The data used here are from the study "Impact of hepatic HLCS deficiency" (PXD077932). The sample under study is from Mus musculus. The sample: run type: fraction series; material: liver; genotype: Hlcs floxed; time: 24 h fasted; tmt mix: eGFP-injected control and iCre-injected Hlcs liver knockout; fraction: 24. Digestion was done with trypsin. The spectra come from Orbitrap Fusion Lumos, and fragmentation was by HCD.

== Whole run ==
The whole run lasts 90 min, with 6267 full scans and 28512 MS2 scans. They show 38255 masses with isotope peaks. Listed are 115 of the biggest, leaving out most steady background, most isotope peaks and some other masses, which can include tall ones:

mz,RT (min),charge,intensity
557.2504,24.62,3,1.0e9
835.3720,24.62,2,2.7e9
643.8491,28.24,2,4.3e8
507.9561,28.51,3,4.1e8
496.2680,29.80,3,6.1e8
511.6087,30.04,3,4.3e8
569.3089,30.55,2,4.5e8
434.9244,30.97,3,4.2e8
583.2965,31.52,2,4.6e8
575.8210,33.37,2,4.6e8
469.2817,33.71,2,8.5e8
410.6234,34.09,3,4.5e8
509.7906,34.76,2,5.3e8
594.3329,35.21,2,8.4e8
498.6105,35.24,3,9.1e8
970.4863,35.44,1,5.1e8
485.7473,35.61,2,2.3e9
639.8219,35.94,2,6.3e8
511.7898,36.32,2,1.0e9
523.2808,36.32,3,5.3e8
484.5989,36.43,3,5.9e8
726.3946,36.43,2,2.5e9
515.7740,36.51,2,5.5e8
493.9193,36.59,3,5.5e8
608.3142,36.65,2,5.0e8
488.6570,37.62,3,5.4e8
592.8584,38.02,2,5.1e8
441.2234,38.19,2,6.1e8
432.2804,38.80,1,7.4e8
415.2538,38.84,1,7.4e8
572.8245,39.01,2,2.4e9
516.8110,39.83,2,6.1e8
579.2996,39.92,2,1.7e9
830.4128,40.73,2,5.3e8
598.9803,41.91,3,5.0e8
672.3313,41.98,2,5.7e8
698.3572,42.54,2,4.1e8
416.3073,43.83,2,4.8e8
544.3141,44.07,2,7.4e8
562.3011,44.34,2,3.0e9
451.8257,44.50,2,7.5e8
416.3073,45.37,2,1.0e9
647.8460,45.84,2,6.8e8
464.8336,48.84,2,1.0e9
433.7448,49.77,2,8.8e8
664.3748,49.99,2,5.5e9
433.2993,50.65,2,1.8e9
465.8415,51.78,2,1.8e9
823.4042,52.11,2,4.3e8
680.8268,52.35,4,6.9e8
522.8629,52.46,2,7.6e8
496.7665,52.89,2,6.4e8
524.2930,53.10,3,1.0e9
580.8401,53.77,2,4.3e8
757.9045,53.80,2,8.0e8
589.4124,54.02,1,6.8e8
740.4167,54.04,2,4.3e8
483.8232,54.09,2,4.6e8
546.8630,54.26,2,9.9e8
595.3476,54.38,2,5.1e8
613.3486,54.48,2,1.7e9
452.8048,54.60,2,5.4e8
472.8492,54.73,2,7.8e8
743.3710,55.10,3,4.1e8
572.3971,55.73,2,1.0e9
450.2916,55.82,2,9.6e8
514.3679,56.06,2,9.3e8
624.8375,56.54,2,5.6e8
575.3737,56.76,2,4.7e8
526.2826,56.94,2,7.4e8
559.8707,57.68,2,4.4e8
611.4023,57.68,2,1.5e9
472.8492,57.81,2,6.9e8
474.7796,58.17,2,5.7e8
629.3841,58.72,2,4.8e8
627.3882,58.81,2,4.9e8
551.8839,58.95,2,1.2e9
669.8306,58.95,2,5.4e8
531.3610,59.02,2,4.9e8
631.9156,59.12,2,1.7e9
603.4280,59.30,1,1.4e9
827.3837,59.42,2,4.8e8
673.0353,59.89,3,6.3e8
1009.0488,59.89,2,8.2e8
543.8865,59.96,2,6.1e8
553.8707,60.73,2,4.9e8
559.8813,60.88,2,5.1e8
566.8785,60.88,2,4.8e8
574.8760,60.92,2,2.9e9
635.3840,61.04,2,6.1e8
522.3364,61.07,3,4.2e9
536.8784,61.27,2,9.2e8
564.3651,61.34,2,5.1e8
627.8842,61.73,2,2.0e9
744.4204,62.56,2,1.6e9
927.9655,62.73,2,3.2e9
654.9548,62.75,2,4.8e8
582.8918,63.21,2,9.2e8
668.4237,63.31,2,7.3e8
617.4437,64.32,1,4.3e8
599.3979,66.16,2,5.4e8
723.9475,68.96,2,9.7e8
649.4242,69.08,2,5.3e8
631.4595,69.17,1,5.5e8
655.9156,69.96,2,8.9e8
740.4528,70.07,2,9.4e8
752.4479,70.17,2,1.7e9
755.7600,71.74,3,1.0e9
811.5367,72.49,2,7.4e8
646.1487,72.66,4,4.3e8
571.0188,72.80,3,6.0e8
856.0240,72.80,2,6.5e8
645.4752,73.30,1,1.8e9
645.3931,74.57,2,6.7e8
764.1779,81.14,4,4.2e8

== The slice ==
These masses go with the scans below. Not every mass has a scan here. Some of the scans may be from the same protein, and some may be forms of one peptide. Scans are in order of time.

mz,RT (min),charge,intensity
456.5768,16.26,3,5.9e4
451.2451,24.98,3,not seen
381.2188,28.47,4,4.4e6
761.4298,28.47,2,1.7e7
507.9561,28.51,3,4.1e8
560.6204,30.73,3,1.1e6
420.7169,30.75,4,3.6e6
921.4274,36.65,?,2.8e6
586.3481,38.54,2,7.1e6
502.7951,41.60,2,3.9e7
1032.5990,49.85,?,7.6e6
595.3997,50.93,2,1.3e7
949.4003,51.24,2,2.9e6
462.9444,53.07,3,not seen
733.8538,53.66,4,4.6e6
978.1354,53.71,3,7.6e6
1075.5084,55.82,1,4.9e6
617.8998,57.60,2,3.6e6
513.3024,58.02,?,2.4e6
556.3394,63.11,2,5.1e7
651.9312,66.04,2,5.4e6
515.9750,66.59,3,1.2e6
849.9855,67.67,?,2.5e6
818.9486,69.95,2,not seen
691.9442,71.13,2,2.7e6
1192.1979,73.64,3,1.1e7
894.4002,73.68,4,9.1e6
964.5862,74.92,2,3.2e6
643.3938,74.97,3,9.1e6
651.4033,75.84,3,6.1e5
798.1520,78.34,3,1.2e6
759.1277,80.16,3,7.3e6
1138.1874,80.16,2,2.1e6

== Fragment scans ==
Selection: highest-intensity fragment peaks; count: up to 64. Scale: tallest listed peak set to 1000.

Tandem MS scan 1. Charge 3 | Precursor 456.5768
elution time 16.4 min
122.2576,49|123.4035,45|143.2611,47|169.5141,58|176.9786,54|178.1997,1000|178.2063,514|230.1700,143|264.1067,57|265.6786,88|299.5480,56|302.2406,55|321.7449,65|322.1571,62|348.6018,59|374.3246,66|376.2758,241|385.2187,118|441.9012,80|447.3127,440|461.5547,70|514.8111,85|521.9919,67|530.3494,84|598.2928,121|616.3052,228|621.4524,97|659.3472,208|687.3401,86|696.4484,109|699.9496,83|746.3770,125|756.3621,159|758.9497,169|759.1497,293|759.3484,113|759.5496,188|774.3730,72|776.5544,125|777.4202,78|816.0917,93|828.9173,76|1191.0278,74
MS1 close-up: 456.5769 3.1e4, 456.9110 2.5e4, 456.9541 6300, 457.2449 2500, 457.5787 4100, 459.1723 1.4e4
Fragment assignments: 376.2758: y(1) +K[+229.1629], 447.3127: y(2) +A, 385.2187: b(3) +RLD, 616.3052: b(6) +SGS, 687.3401: b(7) +A, 774.3730: b(8) +S, 530.3494: y(3)-CH4SO, 598.2928: b(6)-H2O, 756.3621: b(8)-H2O, 659.3472: a(7), 746.3770: a(8), 230.1700: intact tag
Match: RLDSGSASM[+15.9949]AK[+229.1629]
Assignment confidence: 0.99

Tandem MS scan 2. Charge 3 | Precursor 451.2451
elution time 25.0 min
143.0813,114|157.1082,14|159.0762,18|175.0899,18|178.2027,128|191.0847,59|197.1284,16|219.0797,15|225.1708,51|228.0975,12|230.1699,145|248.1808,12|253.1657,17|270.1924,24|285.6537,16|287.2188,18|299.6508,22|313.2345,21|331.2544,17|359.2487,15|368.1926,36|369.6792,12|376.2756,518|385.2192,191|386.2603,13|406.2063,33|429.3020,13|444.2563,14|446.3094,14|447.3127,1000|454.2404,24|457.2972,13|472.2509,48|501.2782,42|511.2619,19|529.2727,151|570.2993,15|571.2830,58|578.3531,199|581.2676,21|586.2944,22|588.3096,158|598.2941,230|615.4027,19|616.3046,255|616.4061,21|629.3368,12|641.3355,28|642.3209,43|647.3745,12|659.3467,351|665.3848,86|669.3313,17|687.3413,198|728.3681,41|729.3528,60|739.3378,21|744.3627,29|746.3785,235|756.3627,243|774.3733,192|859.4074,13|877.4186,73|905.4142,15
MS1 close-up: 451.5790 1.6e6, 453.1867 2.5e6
Relative to scan 1, this peptide measures about 16.00 Da lighter. Recurring here: that scan's b(3), b(6), b(7), b(8), y(1) and y(2).
Fragment assignments: 376.2756: y(1) +K[+229.1629], 447.3127: y(2) +A, 578.3531: y(3) +M, 665.3848: y(4) +S, 270.1924: b(2) +RL, 385.2192: b(3) +D, 472.2509: b(4) +S, 529.2727: b(5) +G, 616.3046: b(6) +S, 687.3413: b(7) +A, 774.3733: b(8) +S, 905.4142: b(9) +M, 359.2487: y(1)-NH3, 429.3020: y(2)-H2O, 647.3745: y(4)-H2O, 253.1657: b(2)-NH3, 368.1926: b(3)-NH3, 454.2404: b(4)-H2O, 511.2619: b(5)-H2O, 598.2941: b(6)-H2O, 299.6508: b(6)-H2O 2+, 669.3313: b(7)-H2O, 756.3627: b(8)-H2O, 444.2563: a(4), 501.2782: a(5), 588.3096: a(6), 659.3467: a(7), 746.3785: a(8), 877.4186: a(9), 159.0762: internal-SA, 191.0847: internal-SM-CO, 219.0797: internal-SM, 230.1699: intact tag
Match: RLDSGSASMAK[+229.1629]
Assignment confidence: 0.99

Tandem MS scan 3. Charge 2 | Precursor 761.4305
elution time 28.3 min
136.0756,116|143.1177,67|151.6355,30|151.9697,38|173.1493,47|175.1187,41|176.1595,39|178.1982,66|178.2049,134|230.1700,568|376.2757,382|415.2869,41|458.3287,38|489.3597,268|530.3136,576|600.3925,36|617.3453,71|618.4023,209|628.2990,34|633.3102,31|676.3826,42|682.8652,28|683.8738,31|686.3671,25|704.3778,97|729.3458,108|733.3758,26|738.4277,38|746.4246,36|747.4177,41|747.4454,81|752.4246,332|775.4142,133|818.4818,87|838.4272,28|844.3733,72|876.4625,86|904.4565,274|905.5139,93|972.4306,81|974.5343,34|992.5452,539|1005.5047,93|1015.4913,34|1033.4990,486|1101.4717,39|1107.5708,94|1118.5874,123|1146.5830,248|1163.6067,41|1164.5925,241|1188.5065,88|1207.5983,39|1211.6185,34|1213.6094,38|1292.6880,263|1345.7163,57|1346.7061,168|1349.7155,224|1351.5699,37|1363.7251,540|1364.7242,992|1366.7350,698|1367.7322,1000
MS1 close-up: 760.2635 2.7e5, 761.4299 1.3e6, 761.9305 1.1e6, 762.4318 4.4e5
Fragment assignments: 376.2757: y(1) +K[+229.1629], 489.3597: y(2) +L, 618.4023: y(3) +E, 747.4454: y(4) +E, 818.4818: y(5) +A, 905.5139: y(6) +S, 992.5452: y(7) +S, 1107.5708: y(8) +D, 1164.5925: y(9) +G, 415.2869: b(2) +K[+229.1629]G, 530.3136: b(3) +D, 617.3453: b(4) +S, 704.3778: b(5) +S, 775.4142: b(6) +A, 904.4565: b(7) +E, 1033.4990: b(8) +E, 1146.5830: b(9) +L, 600.3925: y(3)-H2O, 974.5343: y(7)-H2O, 686.3671: b(5)-H2O, 1015.4913: b(8)-H2O, 676.3826: a(5), 747.4177: a(6), 876.4625: a(7), 1005.5047: a(8), 1118.5874: a(9), 752.4246: parent-H2O 2+, 230.1700: intact tag
Match: K[+229.1629]GDSSAEELK[+229.1629]
Assignment confidence: 0.80
Alternatives: [+229.1629]-KGDSSAEELK[+229.1629] - 0.15
The doubt is over which residue is modified.

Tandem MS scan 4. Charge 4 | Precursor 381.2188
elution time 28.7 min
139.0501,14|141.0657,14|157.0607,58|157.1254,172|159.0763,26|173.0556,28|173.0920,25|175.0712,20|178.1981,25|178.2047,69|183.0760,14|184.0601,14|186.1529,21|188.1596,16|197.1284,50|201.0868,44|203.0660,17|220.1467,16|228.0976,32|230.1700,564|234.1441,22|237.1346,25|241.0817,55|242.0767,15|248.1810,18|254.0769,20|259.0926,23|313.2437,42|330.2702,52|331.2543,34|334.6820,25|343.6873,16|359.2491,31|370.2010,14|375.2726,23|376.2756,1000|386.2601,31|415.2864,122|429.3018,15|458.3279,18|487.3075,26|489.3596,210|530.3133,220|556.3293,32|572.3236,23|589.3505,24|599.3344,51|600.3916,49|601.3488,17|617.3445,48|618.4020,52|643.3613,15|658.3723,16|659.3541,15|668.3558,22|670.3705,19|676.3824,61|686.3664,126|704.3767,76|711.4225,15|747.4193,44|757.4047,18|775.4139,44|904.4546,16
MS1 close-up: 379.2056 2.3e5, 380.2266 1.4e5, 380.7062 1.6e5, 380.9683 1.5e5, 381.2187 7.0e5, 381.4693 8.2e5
Fragment assignments: 376.2756: y(1) +K[+229.1629], 489.3596: y(2) +L, 618.4020: y(3) +E, 415.2864: b(2) +K[+229.1629]G, 530.3133: b(3) +D, 617.3445: b(4) +S, 704.3767: b(5) +S, 775.4139: b(6) +A, 904.4546: b(7) +E, 359.2491: y(1)-NH3, 600.3916: y(3)-H2O, 599.3344: b(4)-H2O, 686.3664: b(5)-H2O, 343.6873: b(5)-H2O 2+, 757.4047: b(6)-H2O, 330.2702: a(1), 589.3505: a(4), 676.3824: a(5), 747.4193: a(6), 141.0657: internal-SA-H2O, 157.0607: internal-SS-H2O, 159.0763: internal-SA, 173.0556: internal-GD, 173.0920: internal-AE-CO, 175.0712: internal-SS, 183.0760: internal-AE-H2O, 201.0868: internal-AE, 203.0660: internal-DS, 241.0817: internal-EE-H2O, 259.0926: internal-EE, 230.1700: intact tag
Match: K[+229.1629]GDSSAEELK[+229.1629]
Assignment confidence: 0.95

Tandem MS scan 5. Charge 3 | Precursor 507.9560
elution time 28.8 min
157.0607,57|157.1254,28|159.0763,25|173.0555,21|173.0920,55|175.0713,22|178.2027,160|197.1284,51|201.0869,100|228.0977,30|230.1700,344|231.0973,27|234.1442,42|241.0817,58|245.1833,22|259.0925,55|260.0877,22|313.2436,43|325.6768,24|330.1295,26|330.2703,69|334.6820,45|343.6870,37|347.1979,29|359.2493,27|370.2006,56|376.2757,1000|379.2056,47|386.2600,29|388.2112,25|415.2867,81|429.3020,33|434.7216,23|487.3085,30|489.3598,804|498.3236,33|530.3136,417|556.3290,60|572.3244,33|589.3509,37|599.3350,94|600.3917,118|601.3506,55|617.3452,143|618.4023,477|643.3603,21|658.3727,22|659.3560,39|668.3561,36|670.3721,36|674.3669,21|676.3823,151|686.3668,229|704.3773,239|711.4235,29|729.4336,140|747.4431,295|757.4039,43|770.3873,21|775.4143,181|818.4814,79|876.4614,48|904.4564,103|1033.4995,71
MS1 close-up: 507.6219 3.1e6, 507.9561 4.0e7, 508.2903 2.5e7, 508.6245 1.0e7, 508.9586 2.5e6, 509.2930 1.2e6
The same neutral mass as scan 4, in a different charge state and at about the same time. The peaks in common include scan 4's b(3), b(4), b(5), b(6), b(7), y(1), y(2) and y(3).
Fragment assignments: 376.2757: y(1) +K[+229.1629], 489.3598: y(2) +L, 245.1833: y(2) 2+, 618.4023: y(3) +E, 747.4431: y(4) +E, 818.4814: y(5) +A, 415.2867: b(2) +K[+229.1629]G, 530.3136: b(3) +D, 617.3452: b(4) +S, 704.3773: b(5) +S, 775.4143: b(6) +A, 388.2112: b(6) 2+, 904.4564: b(7) +E, 1033.4995: b(8) +E, 359.2493: y(1)-NH3, 600.3917: y(3)-H2O, 729.4336: y(4)-H2O, 599.3350: b(4)-H2O, 686.3668: b(5)-H2O, 343.6870: b(5)-H2O 2+, 757.4039: b(6)-H2O, 379.2056: b(6)-H2O 2+, 330.2703: a(1), 589.3509: a(4), 676.3823: a(5), 876.4614: a(7), 157.0607: internal-SS-H2O, 159.0763: internal-SA, 173.0555: internal-GD, 173.0920: internal-AE-CO, 175.0713: internal-SS, 201.0869: internal-AE, 231.0973: internal-EE-CO, 241.0817: internal-EE-H2O, 259.0925: internal-EE, 260.0877: internal-GDS, 330.1295: internal-AEE, 230.1700: intact tag
Match: K[+229.1629]GDSSAEELK[+229.1629]
Assignment confidence: 0.98

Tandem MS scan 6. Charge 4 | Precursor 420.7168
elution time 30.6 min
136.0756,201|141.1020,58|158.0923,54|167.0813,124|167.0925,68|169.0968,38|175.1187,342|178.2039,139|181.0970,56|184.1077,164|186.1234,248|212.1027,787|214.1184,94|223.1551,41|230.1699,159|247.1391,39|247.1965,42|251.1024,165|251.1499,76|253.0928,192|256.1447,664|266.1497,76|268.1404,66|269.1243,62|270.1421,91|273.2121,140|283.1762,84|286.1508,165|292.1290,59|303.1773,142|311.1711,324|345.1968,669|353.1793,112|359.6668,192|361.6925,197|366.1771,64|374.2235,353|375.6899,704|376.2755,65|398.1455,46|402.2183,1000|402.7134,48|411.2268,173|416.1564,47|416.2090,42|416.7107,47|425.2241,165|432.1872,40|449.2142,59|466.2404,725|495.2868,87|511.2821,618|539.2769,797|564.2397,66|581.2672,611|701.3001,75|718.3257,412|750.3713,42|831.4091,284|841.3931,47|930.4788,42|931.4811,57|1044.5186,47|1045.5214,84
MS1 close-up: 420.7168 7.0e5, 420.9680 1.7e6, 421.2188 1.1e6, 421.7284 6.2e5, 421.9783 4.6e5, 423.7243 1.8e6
Fragment assignments: 175.1187: y(1) +R, 303.1773: y(2) +Q, 466.2404: y(3) +Y, 581.2672: y(4) +D, 718.3257: y(5) +H, 359.6668: y(5) 2+, 831.4091: y(6) +L, 416.2090: y(6) 2+, 930.4788: y(7) +V, 1044.5186: y(8) +N, 345.1968: b(1) +[+229.1629]-D, 402.2183: b(2) +G, 539.2769: b(3) +H, 270.1421: b(3) 2+, 750.3713: b(5) +PN, 375.6899: b(5) 2+, 425.2241: b(6) 2+ +V, 158.0923: y(1)-NH3, 286.1508: y(2)-NH3, 449.2142: y(3)-NH3, 564.2397: y(4)-NH3, 701.3001: y(5)-NH3, 416.7107: b(6)-NH3 2+, 374.2235: a(2), 511.2821: a(3), 184.1077: internal-PN-CO, 186.1234: internal-NV-CO, 212.1027: internal-PN, 214.1184: internal-NV, 223.1551: internal-LH-CO, 251.1499: internal-LH, 253.0928: internal-HD, 292.1290: internal-YQ, 311.1711: internal-PNV, 366.1771: internal-LHD, 416.1564: internal-HDY, 136.0756: Y immonium, 230.1699: intact tag
Match: [+229.1629]-DGHPNVLHDYQR
Assignment confidence: 0.99

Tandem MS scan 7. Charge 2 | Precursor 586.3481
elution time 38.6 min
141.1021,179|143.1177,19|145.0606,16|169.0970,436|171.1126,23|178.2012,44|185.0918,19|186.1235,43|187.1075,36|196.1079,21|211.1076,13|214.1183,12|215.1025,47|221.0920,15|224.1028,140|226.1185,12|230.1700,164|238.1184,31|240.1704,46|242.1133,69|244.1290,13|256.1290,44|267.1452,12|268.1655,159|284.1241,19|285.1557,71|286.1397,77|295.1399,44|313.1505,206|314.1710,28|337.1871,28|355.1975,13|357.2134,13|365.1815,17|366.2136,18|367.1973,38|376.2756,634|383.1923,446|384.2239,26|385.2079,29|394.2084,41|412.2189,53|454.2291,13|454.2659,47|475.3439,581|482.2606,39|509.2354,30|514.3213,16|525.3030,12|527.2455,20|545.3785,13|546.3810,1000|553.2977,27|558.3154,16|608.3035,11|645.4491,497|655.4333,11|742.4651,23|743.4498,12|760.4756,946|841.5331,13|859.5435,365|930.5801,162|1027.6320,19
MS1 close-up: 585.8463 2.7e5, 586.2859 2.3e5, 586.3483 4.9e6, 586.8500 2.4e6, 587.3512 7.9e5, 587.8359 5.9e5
Fragment assignments: 376.2756: y(1) +K[+229.1629], 475.3439: y(2) +V, 546.3810: y(3) +A, 645.4491: y(4) +V, 760.4756: y(5) +D, 859.5435: y(6) +V, 930.5801: y(7) +A, 1027.6320: y(8) +P, 514.3213: y(8) 2+, 145.0606: b(2) +GS, 242.1133: b(3) +P, 313.1505: b(4) +A, 412.2189: b(5) +V, 527.2455: b(6) +D, 742.4651: y(5)-H2O, 743.4498: y(5)-NH3, 841.5331: y(6)-H2O, 224.1028: b(3)-H2O, 295.1399: b(4)-H2O, 394.2084: b(5)-H2O, 509.2354: b(6)-H2O, 608.3035: b(7)-H2O, 214.1183: a(3), 285.1557: a(4), 384.2239: a(5), 141.1021: internal-PA-CO, 143.1177: internal-AV-CO, 169.0970: internal-PA, 171.1126: internal-AV, 185.0918: internal-SP, 187.1075: internal-VD-CO, 215.1025: internal-VD, 238.1184: internal-SPA-H2O, 256.1290: internal-SPA, 268.1655: internal-PAV, 286.1397: internal-AVD, 314.1710: internal-VDV, 355.1975: internal-SPAV, 383.1923: internal-PAVD, 385.2079: internal-AVDV, 482.2606: internal-PAVDV, 553.2977: internal-PAVDVA, 230.1700: intact tag
Match: GSPAVDVAVK[+229.1629]
Assignment confidence: 0.99

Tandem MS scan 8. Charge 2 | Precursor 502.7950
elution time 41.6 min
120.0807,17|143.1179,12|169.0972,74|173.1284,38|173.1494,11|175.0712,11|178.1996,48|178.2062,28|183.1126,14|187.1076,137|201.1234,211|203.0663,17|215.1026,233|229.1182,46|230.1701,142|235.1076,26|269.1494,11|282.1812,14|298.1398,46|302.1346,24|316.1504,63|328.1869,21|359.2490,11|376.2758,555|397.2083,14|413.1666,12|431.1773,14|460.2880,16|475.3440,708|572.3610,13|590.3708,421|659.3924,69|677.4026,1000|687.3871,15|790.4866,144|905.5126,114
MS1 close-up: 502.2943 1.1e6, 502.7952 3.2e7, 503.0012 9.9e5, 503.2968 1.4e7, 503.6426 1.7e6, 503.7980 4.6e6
Fragment assignments: 376.2758: y(1) +K[+229.1629], 475.3440: y(2) +V, 590.3708: y(3) +D, 677.4026: y(4) +S, 790.4866: y(5) +I, 905.5126: y(6) +D, 215.1026: b(2) +VD, 328.1869: b(3) +I, 359.2490: y(1)-NH3, 572.3610: y(3)-H2O, 659.3924: y(4)-H2O, 397.2083: b(4)-H2O, 187.1076: a(2), 173.1284: internal-IS-CO, 175.0712: internal-SD-CO, 183.1126: internal-IS-H2O, 201.1234: internal-IS, 203.0663: internal-SD, 229.1182: internal-DI, 298.1398: internal-DIS-H2O, 302.1346: internal-SDV, 316.1504: internal-DIS, 431.1773: internal-DISD, 230.1701: intact tag
Match: VDISDVK[+229.1629]
Assignment confidence: 0.99

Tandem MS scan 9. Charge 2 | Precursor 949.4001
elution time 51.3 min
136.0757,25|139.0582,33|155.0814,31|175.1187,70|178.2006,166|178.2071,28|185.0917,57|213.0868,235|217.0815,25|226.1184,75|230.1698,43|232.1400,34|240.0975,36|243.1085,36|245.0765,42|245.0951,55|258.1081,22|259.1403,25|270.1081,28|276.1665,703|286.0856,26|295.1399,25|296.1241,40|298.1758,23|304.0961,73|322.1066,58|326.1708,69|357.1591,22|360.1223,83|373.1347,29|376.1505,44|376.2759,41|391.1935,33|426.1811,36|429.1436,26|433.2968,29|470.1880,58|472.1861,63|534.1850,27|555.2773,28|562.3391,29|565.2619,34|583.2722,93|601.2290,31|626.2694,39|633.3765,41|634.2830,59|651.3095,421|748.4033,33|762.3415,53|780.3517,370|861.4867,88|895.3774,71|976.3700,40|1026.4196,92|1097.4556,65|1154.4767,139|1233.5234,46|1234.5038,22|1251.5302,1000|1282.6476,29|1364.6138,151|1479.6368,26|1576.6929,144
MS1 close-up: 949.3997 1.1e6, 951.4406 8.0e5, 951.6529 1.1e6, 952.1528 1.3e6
Fragment assignments: 175.1187: y(1) +R, 276.1665: y(2) +T, 391.1935: y(3) +D, 651.3095: y(5) +PY, 780.3517: y(6) +E, 895.3774: y(7) +D, 1026.4196: y(8) +M, 1097.4556: y(9) +A, 1154.4767: y(10) +G, 1251.5302: y(11) +P, 626.2694: y(11) 2+, 1364.6138: y(12) +L, 1479.6368: y(13) +D, 1576.6929: y(14) +P, 322.1066: b(3) +SSM[+15.9949], 534.1850: b(5) +PD, 259.1403: y(2)-NH3, 634.2830: y(5)-NH3, 762.3415: y(6)-H2O, 1233.5234: y(11)-H2O, 1234.5038: y(11)-NH3, 258.1081: b(3)-CH4SO, 304.0961: b(3)-H2O, 470.1880: b(5)-CH4SO, 583.2722: b(6)-CH4SO, 155.0814: internal-PG, 185.0917: internal-PD-CO, 213.0868: internal-PD, 217.0815: internal-DT, 226.1184: internal-PGA, 245.0765: internal-DE, 245.0951: internal-M[+15.9949]P, 326.1708: internal-PDL, 357.1591: internal-PGAM, 360.1223: internal-M[+15.9949]PD, 376.1505: internal-PYD, 472.1861: internal-PGAMD, 601.2290: internal-PGAMDE, 136.0757: Y immonium
Match: SSM[+15.9949]PDLPGAMDEPYDTR
Assignment confidence: 0.99

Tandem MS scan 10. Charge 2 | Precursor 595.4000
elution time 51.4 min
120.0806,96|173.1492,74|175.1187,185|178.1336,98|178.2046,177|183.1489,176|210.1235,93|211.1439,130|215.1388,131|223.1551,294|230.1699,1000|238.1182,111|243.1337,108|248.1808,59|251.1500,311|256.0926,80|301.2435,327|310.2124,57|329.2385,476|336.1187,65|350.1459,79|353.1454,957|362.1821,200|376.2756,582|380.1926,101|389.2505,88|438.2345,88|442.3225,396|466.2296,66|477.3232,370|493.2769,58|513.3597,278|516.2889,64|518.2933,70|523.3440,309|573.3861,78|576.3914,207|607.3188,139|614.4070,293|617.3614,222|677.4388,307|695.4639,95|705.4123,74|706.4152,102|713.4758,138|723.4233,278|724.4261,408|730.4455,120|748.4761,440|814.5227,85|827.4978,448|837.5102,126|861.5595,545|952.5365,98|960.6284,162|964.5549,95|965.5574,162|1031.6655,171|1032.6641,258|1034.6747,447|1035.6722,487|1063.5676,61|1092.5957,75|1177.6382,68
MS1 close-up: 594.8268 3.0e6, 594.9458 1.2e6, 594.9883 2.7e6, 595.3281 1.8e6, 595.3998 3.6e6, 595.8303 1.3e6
Fragment assignments: 376.2756: y(1) +K[+229.1629], 477.3232: y(2) +T, 576.3914: y(3) +V, 677.4388: y(4) +T, 748.4761: y(5) +A, 861.5595: y(6) +L, 329.2385: b(1) +[+229.1629]-V, 442.3225: b(2) +L, 513.3597: b(3) +A, 614.4070: b(4) +T, 713.4758: b(5) +V, 814.5227: b(6) +T, 695.4639: b(5)-H2O, 301.2435: a(1), 230.1699: intact tag
Match: [+229.1629]-VLATVTK[+229.1629]
Assignment confidence: 0.99

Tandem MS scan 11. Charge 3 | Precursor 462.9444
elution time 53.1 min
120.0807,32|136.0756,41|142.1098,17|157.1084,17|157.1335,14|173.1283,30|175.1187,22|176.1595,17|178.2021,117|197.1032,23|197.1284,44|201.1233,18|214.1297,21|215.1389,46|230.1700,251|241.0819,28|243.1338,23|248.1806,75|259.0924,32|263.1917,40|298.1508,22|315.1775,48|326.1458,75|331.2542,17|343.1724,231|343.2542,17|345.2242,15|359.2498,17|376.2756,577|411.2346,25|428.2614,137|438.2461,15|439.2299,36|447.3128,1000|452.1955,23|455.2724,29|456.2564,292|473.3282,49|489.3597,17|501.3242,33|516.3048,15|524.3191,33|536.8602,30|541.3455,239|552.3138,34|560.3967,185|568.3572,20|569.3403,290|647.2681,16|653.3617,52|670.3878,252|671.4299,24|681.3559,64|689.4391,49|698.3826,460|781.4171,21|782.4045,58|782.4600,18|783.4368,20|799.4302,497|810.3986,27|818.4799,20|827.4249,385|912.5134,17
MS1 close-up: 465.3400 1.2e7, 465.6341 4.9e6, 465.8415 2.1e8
Fragment assignments: 376.2756: y(1) +K[+229.1629], 447.3128: y(2) +A, 560.3967: y(3) +I, 689.4391: y(4) +E, 345.2242: y(4) 2+, 818.4799: y(5) +E, 214.1297: b(2) +RG, 343.1724: b(3) +E, 456.2564: b(4) +I, 569.3403: b(5) +L, 698.3826: b(6) +E, 827.4249: b(7) +E, 359.2498: y(1)-NH3, 671.4299: y(4)-H2O, 197.1032: b(2)-NH3, 326.1458: b(3)-NH3, 438.2461: b(4)-H2O, 439.2299: b(4)-NH3, 552.3138: b(5)-NH3, 681.3559: b(6)-NH3, 810.3986: b(7)-NH3, 315.1775: a(3), 428.2614: a(4), 541.3455: a(5), 670.3878: a(6), 799.4302: a(7), 215.1389: internal-EI-CO, 241.0819: internal-EE-H2O, 243.1338: internal-EI, 259.0924: internal-EE, 230.1700: intact tag
Match: RGEILEEIAK[+229.1629]
Assignment confidence: 0.99

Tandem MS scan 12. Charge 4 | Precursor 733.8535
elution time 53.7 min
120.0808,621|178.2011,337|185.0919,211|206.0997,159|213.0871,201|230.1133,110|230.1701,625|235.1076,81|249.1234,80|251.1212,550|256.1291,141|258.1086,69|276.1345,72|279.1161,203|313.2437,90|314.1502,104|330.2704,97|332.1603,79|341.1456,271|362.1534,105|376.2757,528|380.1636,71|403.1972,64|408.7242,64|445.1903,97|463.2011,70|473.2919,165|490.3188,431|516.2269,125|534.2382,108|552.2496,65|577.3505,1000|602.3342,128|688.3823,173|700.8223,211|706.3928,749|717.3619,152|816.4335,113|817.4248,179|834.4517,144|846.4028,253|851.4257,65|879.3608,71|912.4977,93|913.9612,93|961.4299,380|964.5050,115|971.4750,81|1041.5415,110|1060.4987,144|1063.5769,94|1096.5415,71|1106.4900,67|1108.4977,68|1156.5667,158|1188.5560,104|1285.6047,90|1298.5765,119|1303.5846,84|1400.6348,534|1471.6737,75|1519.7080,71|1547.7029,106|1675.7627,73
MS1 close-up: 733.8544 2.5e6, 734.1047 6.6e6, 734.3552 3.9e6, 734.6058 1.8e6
Fragment assignments: 376.2757: y(1) +K[+229.1629], 490.3188: y(2) +N, 577.3505: y(3) +S, 706.3928: y(4) +E, 834.4517: y(5) +Q, 1096.5415: y(7) +DF, 913.9612: y(11) 2+, 971.4750: y(12) 2+ +D, 279.1161: b(2) +MF, 380.1636: b(3) +T, 552.2496: b(5) +TA, 1106.4900: b(10), 473.2919: y(2)-NH3, 688.3823: y(4)-H2O, 816.4335: y(5)-H2O, 817.4248: y(5)-NH3, 408.7242: y(5)-H2O 2+, 362.1534: b(3)-H2O, 463.2011: b(4)-H2O, 534.2382: b(5)-H2O, 251.1212: a(2), 185.0919: internal-PD-CO, 213.0871: internal-PD, 230.1133: internal-QE-CO, 249.1234: internal-FT, 258.1086: internal-QE, 276.1345: internal-FQ, 341.1456: internal-PDQ, 602.3342: internal-DK[+229.1629]E, 717.3619: internal-DK[+229.1629]ED, 912.4977: internal-PDQVDK[+229.1629], 120.0808: F immonium, 230.1701: intact tag
Match: MFTTAPDQVDK[+229.1629]EDEDFQESNK[+229.1629]
Assignment confidence: 0.99

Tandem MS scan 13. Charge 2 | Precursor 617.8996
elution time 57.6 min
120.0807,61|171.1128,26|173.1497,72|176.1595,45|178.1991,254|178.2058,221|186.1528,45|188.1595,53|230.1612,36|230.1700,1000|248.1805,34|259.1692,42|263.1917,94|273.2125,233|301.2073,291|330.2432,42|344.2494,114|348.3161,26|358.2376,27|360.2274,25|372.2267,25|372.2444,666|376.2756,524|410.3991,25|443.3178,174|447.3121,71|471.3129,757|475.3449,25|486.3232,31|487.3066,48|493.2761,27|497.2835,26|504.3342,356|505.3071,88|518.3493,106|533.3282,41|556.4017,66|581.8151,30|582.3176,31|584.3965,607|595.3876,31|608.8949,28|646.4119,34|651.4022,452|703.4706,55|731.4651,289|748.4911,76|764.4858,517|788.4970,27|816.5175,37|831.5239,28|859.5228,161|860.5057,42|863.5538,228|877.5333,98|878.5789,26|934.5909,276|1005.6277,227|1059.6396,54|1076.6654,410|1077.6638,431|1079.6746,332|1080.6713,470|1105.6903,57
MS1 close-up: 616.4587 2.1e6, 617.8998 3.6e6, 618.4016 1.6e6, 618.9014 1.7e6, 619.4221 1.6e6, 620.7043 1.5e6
Fragment assignments: 376.2756: y(1) +K[+229.1629], 504.3342: y(2) +Q, 651.4022: y(3) +F, 764.4858: y(4) +I, 863.5538: y(5) +V, 934.5909: y(6) +A, 301.2073: b(1) +[+229.1629]-A, 372.2444: b(2) +A, 471.3129: b(3) +V, 584.3965: b(4) +I, 731.4651: b(5) +F, 859.5228: b(6) +Q, 486.3232: y(2)-H2O, 487.3066: y(2)-NH3, 273.2125: a(1), 344.2494: a(2), 443.3178: a(3), 556.4017: a(4), 703.4706: a(5), 831.5239: a(6), 608.8949: parent-H2O 2+, 171.1128: internal-AV, 360.2274: internal-VIF, 120.0807: F immonium, 230.1700: intact tag
Match: [+229.1629]-AAVIFQK[+229.1629]
Assignment confidence: 0.65
Alternatives: [+229.1629]-AAIVFQK[+229.1629] - 0.05; anything else - 0.30
These differ by one swap of neighbours.

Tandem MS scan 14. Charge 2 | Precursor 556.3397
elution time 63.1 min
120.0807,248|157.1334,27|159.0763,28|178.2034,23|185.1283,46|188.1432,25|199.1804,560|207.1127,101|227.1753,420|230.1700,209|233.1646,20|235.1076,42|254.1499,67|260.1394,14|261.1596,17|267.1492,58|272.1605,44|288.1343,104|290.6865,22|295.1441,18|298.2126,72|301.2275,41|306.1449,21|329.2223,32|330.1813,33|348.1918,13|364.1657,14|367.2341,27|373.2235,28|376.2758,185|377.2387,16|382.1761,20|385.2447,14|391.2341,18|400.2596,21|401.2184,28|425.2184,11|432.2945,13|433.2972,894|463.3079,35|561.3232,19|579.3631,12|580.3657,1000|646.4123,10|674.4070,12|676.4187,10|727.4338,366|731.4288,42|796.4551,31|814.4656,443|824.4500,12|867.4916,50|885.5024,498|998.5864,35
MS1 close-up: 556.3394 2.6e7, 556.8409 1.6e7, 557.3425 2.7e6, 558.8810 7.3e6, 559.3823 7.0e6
Fragment assignments: 376.2758: y(1) +K[+229.1629], 433.2972: y(2) +G, 580.3657: y(3) +F, 727.4338: y(4) +F, 814.4656: y(5) +S, 885.5024: y(6) +A, 998.5864: y(7) +L, 227.1753: b(2) +IL, 298.2126: b(3) +A, 385.2447: b(4) +S, 796.4551: y(5)-H2O, 867.4916: y(6)-H2O, 367.2341: b(4)-H2O, 199.1804: a(2), 157.1334: internal-LA-CO, 159.0763: internal-AS, 185.1283: internal-LA, 207.1127: internal-SF-CO, 235.1076: internal-SF, 254.1499: internal-LAS-H2O, 267.1492: internal-FF-CO, 272.1605: internal-LAS, 288.1343: internal-ASF-H2O, 295.1441: internal-FF, 306.1449: internal-ASF, 364.1657: internal-SFF-H2O, 382.1761: internal-SFF, 120.0807: F immonium, 230.1700: intact tag
Match: ILASFFGK[+229.1629]
Assignment confidence: 0.99

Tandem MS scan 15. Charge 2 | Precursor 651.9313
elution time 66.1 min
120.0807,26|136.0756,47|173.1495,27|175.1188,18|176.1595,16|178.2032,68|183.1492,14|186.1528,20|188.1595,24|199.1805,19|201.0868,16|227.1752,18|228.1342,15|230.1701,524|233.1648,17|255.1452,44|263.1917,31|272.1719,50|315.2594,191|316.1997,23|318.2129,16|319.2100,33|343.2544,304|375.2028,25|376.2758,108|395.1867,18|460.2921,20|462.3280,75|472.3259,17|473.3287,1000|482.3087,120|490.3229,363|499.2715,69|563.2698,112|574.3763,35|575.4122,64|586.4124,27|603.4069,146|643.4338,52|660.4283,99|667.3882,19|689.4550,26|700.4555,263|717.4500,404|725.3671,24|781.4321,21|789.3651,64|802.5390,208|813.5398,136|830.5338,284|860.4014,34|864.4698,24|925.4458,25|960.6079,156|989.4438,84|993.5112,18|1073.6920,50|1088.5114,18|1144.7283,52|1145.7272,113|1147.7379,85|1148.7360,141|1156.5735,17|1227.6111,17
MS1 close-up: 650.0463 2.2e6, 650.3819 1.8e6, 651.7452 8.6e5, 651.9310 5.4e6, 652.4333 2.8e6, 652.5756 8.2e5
Fragment assignments: 376.2758: y(1) +K[+229.1629], 473.3287: y(2) +P, 586.4124: y(3) +I, 643.4338: y(4) +G, 700.4555: y(5) +G, 813.5398: y(6) +I, 960.6079: y(7) +F, 343.2544: b(1) +[+229.1629]-L, 490.3229: b(2) +F, 603.4069: b(3) +I, 660.4283: b(4) +G, 717.4500: b(5) +G, 830.5338: b(6) +I, 315.2594: a(1), 462.3280: a(2), 575.4122: a(3), 689.4550: a(5), 802.5390: a(6), 228.1342: internal-IGG, 375.2028: internal-FIGG, 120.0807: F immonium, 230.1701: intact tag
Match: [+229.1629]-LFIGGIPK[+229.1629]
Assignment confidence: 0.99

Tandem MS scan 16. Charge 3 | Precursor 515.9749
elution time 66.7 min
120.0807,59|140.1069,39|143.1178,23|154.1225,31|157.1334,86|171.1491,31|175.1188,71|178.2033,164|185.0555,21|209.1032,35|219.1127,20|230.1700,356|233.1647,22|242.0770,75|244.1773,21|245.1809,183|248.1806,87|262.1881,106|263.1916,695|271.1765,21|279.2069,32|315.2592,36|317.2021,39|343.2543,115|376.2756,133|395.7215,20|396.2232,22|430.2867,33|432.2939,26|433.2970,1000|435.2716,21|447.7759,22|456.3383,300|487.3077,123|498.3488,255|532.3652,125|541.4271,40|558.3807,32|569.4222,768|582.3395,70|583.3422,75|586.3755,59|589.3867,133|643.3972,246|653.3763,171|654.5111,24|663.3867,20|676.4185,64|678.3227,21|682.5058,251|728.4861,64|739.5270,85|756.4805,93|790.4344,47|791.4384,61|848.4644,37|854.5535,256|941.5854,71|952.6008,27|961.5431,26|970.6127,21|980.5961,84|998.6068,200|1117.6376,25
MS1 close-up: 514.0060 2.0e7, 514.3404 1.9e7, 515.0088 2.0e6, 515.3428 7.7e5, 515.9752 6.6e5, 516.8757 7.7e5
Fragment assignments: 175.1188: y(1) +R, 435.2716: y(3) +FI, 582.3395: y(4) +F, 653.3763: y(5) +A, 790.4344: y(6) +H, 395.7215: y(6) 2+, 317.2021: b(1) +[+229.1629]-S, 430.2867: b(2) +I, 487.3077: b(3) +G, 586.3755: b(4) +V, 643.3972: b(5) +G, 756.4805: b(6) +L, 271.1765: y(2)-NH3, 558.3807: a(4), 728.4861: a(6), 120.0807: F immonium, 230.1700: intact tag
Match: [+229.1629]-SIGVGLHAFFIR
Assignment confidence: 0.90

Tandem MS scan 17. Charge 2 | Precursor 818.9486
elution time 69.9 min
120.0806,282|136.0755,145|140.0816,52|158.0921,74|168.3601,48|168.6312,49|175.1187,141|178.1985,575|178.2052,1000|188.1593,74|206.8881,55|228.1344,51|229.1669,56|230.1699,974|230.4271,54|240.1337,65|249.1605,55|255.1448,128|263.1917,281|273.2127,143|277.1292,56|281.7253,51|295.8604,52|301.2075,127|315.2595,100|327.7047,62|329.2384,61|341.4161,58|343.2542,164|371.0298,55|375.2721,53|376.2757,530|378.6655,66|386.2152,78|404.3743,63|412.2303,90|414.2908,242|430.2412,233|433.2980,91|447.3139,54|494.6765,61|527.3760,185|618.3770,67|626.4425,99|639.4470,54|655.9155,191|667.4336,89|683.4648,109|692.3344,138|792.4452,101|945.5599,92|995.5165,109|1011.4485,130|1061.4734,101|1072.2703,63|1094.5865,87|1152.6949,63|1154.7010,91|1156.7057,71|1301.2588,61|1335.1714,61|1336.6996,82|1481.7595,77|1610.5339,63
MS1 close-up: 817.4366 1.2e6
Fragment assignments: 175.1187: y(1) +R, 430.2412: y(4) +GTP, 692.3344: y(6) +FD, 1011.4485: y(9) +GFD, 1336.6996: y(12) +LIV, 301.2075: b(1) +[+229.1629]-A, 414.2908: b(2) +L, 527.3760: b(3) +I, 626.4425: b(4) +V, 683.4648: b(5) +G, 945.5599: b(7) +FD, 158.0921: y(1)-NH3, 255.1448: y(2)-NH3, 412.2303: y(4)-H2O, 273.2127: a(1), 120.0806: F immonium, 230.1699: intact tag
Match: [+229.1629]-ALIVGFDFDGTPR
Assignment confidence: 0.99

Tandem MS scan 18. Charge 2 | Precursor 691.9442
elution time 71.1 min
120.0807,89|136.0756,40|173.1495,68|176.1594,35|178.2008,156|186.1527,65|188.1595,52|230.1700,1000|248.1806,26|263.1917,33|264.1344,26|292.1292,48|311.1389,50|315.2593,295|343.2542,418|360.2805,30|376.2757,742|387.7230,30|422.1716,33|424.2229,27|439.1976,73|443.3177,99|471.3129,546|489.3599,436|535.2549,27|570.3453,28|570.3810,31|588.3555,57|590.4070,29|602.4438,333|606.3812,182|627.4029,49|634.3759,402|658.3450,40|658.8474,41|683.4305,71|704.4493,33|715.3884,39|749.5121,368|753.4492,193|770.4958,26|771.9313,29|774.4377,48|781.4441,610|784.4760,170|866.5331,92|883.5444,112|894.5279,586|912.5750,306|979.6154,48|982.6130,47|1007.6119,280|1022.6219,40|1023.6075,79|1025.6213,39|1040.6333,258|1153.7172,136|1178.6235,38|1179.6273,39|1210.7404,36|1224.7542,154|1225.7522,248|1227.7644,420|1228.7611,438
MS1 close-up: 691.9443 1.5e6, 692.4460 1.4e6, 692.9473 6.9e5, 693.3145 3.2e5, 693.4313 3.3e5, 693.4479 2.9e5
Fragment assignments: 376.2757: y(1) +K[+229.1629], 489.3599: y(2) +I, 602.4438: y(3) +L, 749.5121: y(4) +F, 912.5750: y(5) +Y, 1040.6333: y(6) +Q, 343.2542: b(1) +[+229.1629]-L, 471.3129: b(2) +Q, 634.3759: b(3) +Y, 781.4441: b(4) +F, 894.5279: b(5) +L, 1007.6119: b(6) +I, 1023.6075: y(6)-NH3, 315.2593: a(1), 443.3177: a(2), 606.3812: a(3), 753.4492: a(4), 866.5331: a(5), 979.6154: a(6), 683.4305: parent-NH3 2+, 264.1344: internal-QY-CO, 292.1292: internal-QY, 311.1389: internal-YF, 424.2229: internal-YFL, 439.1976: internal-QYF, 120.0807: F immonium, 136.0756: Y immonium, 230.1700: intact tag
Match: [+229.1629]-LQYFLIK[+229.1629]
Assignment confidence: 0.95

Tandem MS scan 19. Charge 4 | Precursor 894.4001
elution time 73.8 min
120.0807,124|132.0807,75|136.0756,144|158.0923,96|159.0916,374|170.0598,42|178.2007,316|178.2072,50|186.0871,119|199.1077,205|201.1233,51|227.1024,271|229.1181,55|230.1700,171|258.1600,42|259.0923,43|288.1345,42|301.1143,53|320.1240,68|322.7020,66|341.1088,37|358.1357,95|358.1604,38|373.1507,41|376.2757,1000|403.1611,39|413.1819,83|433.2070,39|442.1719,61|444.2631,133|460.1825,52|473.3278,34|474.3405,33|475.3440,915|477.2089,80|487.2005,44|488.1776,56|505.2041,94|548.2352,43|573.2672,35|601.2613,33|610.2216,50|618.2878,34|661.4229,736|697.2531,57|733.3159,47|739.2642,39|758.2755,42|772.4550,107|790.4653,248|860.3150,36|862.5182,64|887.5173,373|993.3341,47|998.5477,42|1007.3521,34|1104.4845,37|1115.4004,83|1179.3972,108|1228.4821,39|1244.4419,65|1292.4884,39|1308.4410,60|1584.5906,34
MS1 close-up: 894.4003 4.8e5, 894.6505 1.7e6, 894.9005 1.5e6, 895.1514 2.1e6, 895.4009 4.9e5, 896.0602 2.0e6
Fragment assignments: 376.2757: y(1) +K[+229.1629], 475.3440: y(2) +V, 661.4229: y(3) +W, 790.4653: y(4) +E, 887.5173: y(5) +P, 444.2631: y(5) 2+, 186.0871: b(2) +NA, 301.1143: b(3) +D, 358.1357: b(4) +G, 505.2041: b(5) +F, 618.2878: b(6) +I, 733.3159: b(7) +D, 1104.4845: b(10) +LEE, 322.7020: y(3)-NH3 2+, 772.4550: y(4)-H2O, 998.5477: y(6)-H2O, 341.1088: b(4)-NH3, 488.1776: b(5)-NH3, 601.2613: b(6)-NH3, 158.0923: a(2), 477.2089: a(5), 199.1077: internal-EP-CO, 201.1233: internal-ID-CO, 227.1024: internal-EP, 229.1181: internal-ID, 259.0923: internal-EE, 320.1240: internal-DGF, 358.1604: internal-DLE, 413.1819: internal-PEW, 433.2070: internal-DGFI, 487.2005: internal-DLEE, 120.0807: F immonium, 136.0756: Y immonium, 159.0916: W immonium, 230.1700: intact tag
Match: NADGFIDLEEYIGDM[+15.9949]YSHDGNADEPEWVK[+229.1629]
Assignment confidence: 0.90

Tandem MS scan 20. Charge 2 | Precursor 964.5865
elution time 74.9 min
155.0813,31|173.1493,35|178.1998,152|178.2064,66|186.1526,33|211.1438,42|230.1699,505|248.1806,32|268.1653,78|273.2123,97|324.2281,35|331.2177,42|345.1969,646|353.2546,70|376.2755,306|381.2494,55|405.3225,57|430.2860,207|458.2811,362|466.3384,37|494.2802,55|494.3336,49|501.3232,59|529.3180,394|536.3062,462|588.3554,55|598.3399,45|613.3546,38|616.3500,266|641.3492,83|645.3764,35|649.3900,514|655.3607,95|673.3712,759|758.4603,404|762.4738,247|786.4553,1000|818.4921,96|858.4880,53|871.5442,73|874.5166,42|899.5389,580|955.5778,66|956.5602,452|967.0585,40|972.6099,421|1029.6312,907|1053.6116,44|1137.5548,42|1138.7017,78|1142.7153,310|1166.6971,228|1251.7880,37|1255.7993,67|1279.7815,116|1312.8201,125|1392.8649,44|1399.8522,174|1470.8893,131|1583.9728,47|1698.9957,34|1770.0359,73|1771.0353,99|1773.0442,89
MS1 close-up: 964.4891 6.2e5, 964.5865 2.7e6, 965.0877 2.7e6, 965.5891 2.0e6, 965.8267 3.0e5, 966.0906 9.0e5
Fragment assignments: 376.2755: y(1) +K[+229.1629], 536.3062: y(2) +C[+57.0215], 649.3900: y(3) +L, 762.4738: y(4) +I, 972.6099: y(6) +PL, 1029.6312: y(7) +G, 1142.7153: y(8) +I, 1255.7993: y(9) +L, 1312.8201: y(10) +G, 1399.8522: y(11) +S, 1470.8893: y(12) +A, 1583.9728: y(13) +I, 345.1969: b(1) +[+229.1629]-D, 458.2811: b(2) +I, 529.3180: b(3) +A, 616.3500: b(4) +S, 673.3712: b(5) +G, 786.4553: b(6) +L, 899.5389: b(7) +I, 956.5602: b(8) +G, 1053.6116: b(9) +P, 1166.6971: b(10) +L, 1279.7815: b(11) +I, 1392.8649: b(12) +L, 598.3399: b(4)-H2O, 655.3607: b(5)-H2O, 430.2860: a(2), 501.3232: a(3), 588.3554: a(4), 645.3764: a(5), 758.4603: a(6), 871.5442: a(7), 1138.7017: a(10), 1251.7880: a(11), 955.5778: parent-H2O 2+, 155.0813: internal-GP, 211.1438: internal-PL, 268.1653: internal-IGP, 324.2281: internal-PLI, 381.2494: internal-LIGP, 230.1699: intact tag
Match: [+229.1629]-DIASGLIGPLILC[+57.0215]K[+229.1629]
Assignment confidence: 0.99

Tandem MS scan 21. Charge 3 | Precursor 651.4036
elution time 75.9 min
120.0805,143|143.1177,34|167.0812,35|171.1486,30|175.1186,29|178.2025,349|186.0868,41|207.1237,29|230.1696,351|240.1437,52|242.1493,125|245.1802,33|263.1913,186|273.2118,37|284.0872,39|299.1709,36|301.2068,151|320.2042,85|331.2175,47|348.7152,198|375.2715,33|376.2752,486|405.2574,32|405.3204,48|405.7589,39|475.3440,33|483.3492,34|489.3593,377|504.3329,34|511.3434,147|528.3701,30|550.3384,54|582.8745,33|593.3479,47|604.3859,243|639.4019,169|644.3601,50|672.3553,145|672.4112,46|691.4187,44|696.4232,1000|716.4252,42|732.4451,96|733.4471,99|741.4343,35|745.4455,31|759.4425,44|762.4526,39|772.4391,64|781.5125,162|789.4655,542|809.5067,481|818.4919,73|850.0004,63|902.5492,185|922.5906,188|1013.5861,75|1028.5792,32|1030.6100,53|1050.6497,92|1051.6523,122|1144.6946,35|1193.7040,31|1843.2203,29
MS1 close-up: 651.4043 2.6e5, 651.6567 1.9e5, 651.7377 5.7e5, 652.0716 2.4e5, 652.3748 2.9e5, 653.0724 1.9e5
Fragment assignments: 376.2752: y(1) +K[+229.1629], 489.3593: y(2) +L, 245.1802: y(2) 2+, 604.3859: y(3) +D, 732.4451: y(4) +Q, 789.4655: y(5) +G, 902.5492: y(6) +L, 1030.6100: y(7) +Q, 301.2068: b(1) +[+229.1629]-A, 511.3434: b(3) +PL, 639.4019: b(4) +Q, 696.4232: b(5) +G, 809.5067: b(6) +I, 922.5906: b(7) +L, 1050.6497: b(8) +Q, 772.4391: y(5)-NH3, 1013.5861: y(7)-NH3, 273.2118: a(1), 483.3492: a(3), 781.5125: a(6), 186.0868: internal-QG, 242.1493: internal-LQ, 299.1709: internal-LQG, 230.1696: intact tag
Match: [+229.1629]-APLQGILQLGQDLK[+229.1629]
Assignment confidence: 0.99

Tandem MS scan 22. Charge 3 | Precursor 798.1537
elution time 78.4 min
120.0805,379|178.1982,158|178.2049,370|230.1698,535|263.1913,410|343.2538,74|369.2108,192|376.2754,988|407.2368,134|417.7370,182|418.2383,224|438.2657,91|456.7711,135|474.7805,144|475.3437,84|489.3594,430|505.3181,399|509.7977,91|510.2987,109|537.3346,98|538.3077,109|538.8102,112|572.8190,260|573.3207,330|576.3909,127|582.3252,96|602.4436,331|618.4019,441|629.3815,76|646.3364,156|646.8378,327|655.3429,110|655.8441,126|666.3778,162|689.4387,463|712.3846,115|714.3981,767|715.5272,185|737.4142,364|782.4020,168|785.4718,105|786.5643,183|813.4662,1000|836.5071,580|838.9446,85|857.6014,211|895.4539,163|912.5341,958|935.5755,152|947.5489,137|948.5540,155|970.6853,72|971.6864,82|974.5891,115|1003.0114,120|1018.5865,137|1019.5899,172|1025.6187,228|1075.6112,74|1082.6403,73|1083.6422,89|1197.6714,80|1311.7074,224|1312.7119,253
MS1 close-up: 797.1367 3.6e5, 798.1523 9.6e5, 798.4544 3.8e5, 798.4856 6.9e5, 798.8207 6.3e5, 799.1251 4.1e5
Fragment assignments: 376.2754: y(1) +K[+229.1629], 489.3594: y(2) +L, 602.4436: y(3) +L, 715.5272: y(4) +I, 786.5643: y(5) +A, 857.6014: y(6) +A, 970.6853: y(7) +L, 438.2657: b(2) +[+229.1629]-AH, 537.3346: b(3) +V, 666.3778: b(4) +E, 737.4142: b(5) +A, 369.2108: b(5) 2+, 417.7370: b(6) 2+ +P, 947.5489: b(7) +I, 1018.5865: b(8) +A, 509.7977: b(8) 2+, 1075.6112: b(9) +G, 538.3077: b(9) 2+, 655.3429: b(11) 2+ +SM[+15.9949], 572.8190: b(10)-H2O 2+, 646.3364: b(11)-H2O 2+, 230.1698: intact tag, 510.2987: b(8) 2+ iso1, 538.8102: b(9) 2+ iso1, 573.3207: b(10)-H2O 2+ iso1, 655.8441: b(11) 2+ iso1, 948.5540: b(7) iso1, 971.6864: y(7) iso1, 1019.5899: b(8) iso1
Match: [+229.1629]-AHVEAPIAGSM[+15.9949]ILAAILLK[+229.1629]
Assignment confidence: 0.99
Probably mixed in: [+229.1629]-LNAGEVVIGDGGFVFALEK[+229.1629] (3+), giving 505.3181: y(2), 618.4019: y(3), 689.4387: y(4), 714.3981: b(5), 813.4662: b(6), 836.5071: y(5), 912.5341: b(7), 935.5755: y(6), 1025.6187: b(8), 1082.6403: b(9), 1197.6714: b(10), 1311.7074: b(12)

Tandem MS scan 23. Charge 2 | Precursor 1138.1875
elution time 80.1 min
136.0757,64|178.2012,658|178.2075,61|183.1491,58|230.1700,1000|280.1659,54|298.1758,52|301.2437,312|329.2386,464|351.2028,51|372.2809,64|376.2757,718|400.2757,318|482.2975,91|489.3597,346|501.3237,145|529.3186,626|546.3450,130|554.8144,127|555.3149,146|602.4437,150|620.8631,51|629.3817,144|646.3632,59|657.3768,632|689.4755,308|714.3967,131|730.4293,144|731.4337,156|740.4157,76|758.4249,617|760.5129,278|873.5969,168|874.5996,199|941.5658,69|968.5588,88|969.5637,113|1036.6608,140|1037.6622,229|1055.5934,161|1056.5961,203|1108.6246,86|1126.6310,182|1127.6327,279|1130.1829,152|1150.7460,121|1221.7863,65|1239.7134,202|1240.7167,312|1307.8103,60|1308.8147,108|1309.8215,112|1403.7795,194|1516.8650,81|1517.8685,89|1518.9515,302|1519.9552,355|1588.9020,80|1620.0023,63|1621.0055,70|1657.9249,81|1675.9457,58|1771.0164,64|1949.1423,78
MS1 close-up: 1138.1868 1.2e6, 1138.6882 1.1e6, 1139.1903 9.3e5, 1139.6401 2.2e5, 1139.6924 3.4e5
Fragment assignments: 376.2757: y(1) +K[+229.1629], 489.3597: y(2) +I, 602.4437: y(3) +L, 689.4755: y(4) +S, 760.5129: y(5) +A, 873.5969: y(6) +L, 1036.6608: y(7) +Y, 1307.8103: y(10) +SAL, 329.2386: b(1) +[+229.1629]-V, 400.2757: b(2) +A, 529.3186: b(3) +E, 657.3768: b(4) +Q, 758.4249: b(5) +T, 968.5588: b(7) +PL, 1055.5934: b(8) +S, 1126.6310: b(9) +A, 1239.7134: b(10) +L, 740.4157: b(5)-H2O, 1108.6246: b(9)-H2O, 301.2437: a(1), 372.2809: a(2), 501.3237: a(3), 629.3817: a(4), 730.4293: a(5), 280.1659: internal-PLS-H2O, 298.1758: internal-PLS, 482.2975: internal-PLSAL, 136.0757: Y immonium, 230.1700: intact tag, 1056.5961: b(8) iso1
Match: [+229.1629]-VAEQTPLSALYLASLIK[+229.1629]
Assignment confidence: 0.99

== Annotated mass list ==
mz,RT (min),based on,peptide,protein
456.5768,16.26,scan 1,RLDSGSASM[+15.9949]AK[+229.1629],Acadl
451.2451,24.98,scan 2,RLDSGSASMAK[+229.1629],Acadl
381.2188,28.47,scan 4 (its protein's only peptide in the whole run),K[+229.1629]GDSSAEELK[+229.1629],Rpl13 (rests on one peptide)
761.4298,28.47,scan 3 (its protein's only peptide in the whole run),K[+229.1629]GDSSAEELK[+229.1629] (site uncertain),Rpl13 (rests on one peptide)
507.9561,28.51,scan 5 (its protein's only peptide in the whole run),K[+229.1629]GDSSAEELK[+229.1629],Rpl13 (rests on one peptide)
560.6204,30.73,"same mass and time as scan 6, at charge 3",[+229.1629]-DGHPNVLHDYQR,Hip1r
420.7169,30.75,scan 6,[+229.1629]-DGHPNVLHDYQR,Hip1r
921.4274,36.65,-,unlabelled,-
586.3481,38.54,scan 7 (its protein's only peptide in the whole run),GSPAVDVAVK[+229.1629],Ttr (rests on one peptide)
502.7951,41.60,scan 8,VDISDVK[+229.1629],Rpl6
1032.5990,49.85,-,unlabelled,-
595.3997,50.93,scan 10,[+229.1629]-VLATVTK[+229.1629],Rpl6
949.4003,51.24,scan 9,SSM[+15.9949]PDLPGAMDEPYDTR,Kyat1
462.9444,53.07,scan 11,RGEILEEIAK[+229.1629],Rbm47
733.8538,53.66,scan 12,MFTTAPDQVDK[+229.1629]EDEDFQESNK[+229.1629],Cp
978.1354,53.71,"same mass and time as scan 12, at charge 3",MFTTAPDQVDK[+229.1629]EDEDFQESNK[+229.1629],Cp
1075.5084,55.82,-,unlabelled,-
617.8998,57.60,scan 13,[+229.1629]-AAVIFQK[+229.1629] (uncertain),-
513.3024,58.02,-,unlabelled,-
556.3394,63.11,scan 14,ILASFFGK[+229.1629],Kyat1
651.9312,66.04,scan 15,[+229.1629]-LFIGGIPK[+229.1629],Rbm47
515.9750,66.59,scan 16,[+229.1629]-SIGVGLHAFFIR,Slco1a1
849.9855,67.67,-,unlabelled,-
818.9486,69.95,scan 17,[+229.1629]-ALIVGFDFDGTPR,Psma7
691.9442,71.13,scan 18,[+229.1629]-LQYFLIK[+229.1629],Slco1a1 (or a close relative)
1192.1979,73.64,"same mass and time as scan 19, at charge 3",NADGFIDLEEYIGDM[+15.9949]YSHDGNADEPEWVK[+229.1629],Calu
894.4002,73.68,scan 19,NADGFIDLEEYIGDM[+15.9949]YSHDGNADEPEWVK[+229.1629],Calu
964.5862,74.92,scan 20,[+229.1629]-DIASGLIGPLILC[+57.0215]K[+229.1629],Cp
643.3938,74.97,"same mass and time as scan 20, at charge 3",[+229.1629]-DIASGLIGPLILC[+57.0215]K[+229.1629],Cp
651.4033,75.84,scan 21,[+229.1629]-APLQGILQLGQDLK[+229.1629],Hip1r
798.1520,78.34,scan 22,[+229.1629]-AHVEAPIAGSM[+15.9949]ILAAILLK[+229.1629],Mtnd4
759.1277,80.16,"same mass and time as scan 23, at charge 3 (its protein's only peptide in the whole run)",[+229.1629]-VAEQTPLSALYLASLIK[+229.1629],Aldh1b1 (rests on one peptide)
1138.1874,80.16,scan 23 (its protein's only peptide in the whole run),[+229.1629]-VAEQTPLSALYLASLIK[+229.1629],Aldh1b1 (rests on one peptide)

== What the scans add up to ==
- Scans 6 and 21: 2 peptides of Huntingtin-interacting protein 1-related protein (Hip1r, Q9JKY5). These scans cover residues 96-107 and 755-768 of its 1068 residues.
- Scans 8 and 10: 2 peptides of Large ribosomal subunit protein eL6 (Rpl6, P47911). These scans cover residues 96-102 and 209-215 of its 296 residues.
- Scans 9 and 14: 2 peptides of Kynurenine--oxoglutarate transaminase 1 (Kyat1, Q8BTY1). These scans cover residues 75-82 and 349-365 of its 424 residues.
- Scans 11 and 15: 2 peptides of RNA-binding protein 47 (Rbm47, Q91WT8). These scans cover residues 153-160 and 164-173 of its 590 residues.
- Scans 12 and 20: 2 peptides of Ceruloplasmin (Cp, Q61147). These scans cover residues 187-200 and 594-614 of its 1061 residues.
- Scans 16 and 18: 2 peptides of Solute carrier organic anion transporter family member 1A1 (Slco1a1, Q9QXZ6). These scans cover residues 510-516 and 545-556 of its 670 residues. 1 of the peptides could also come from a close relative.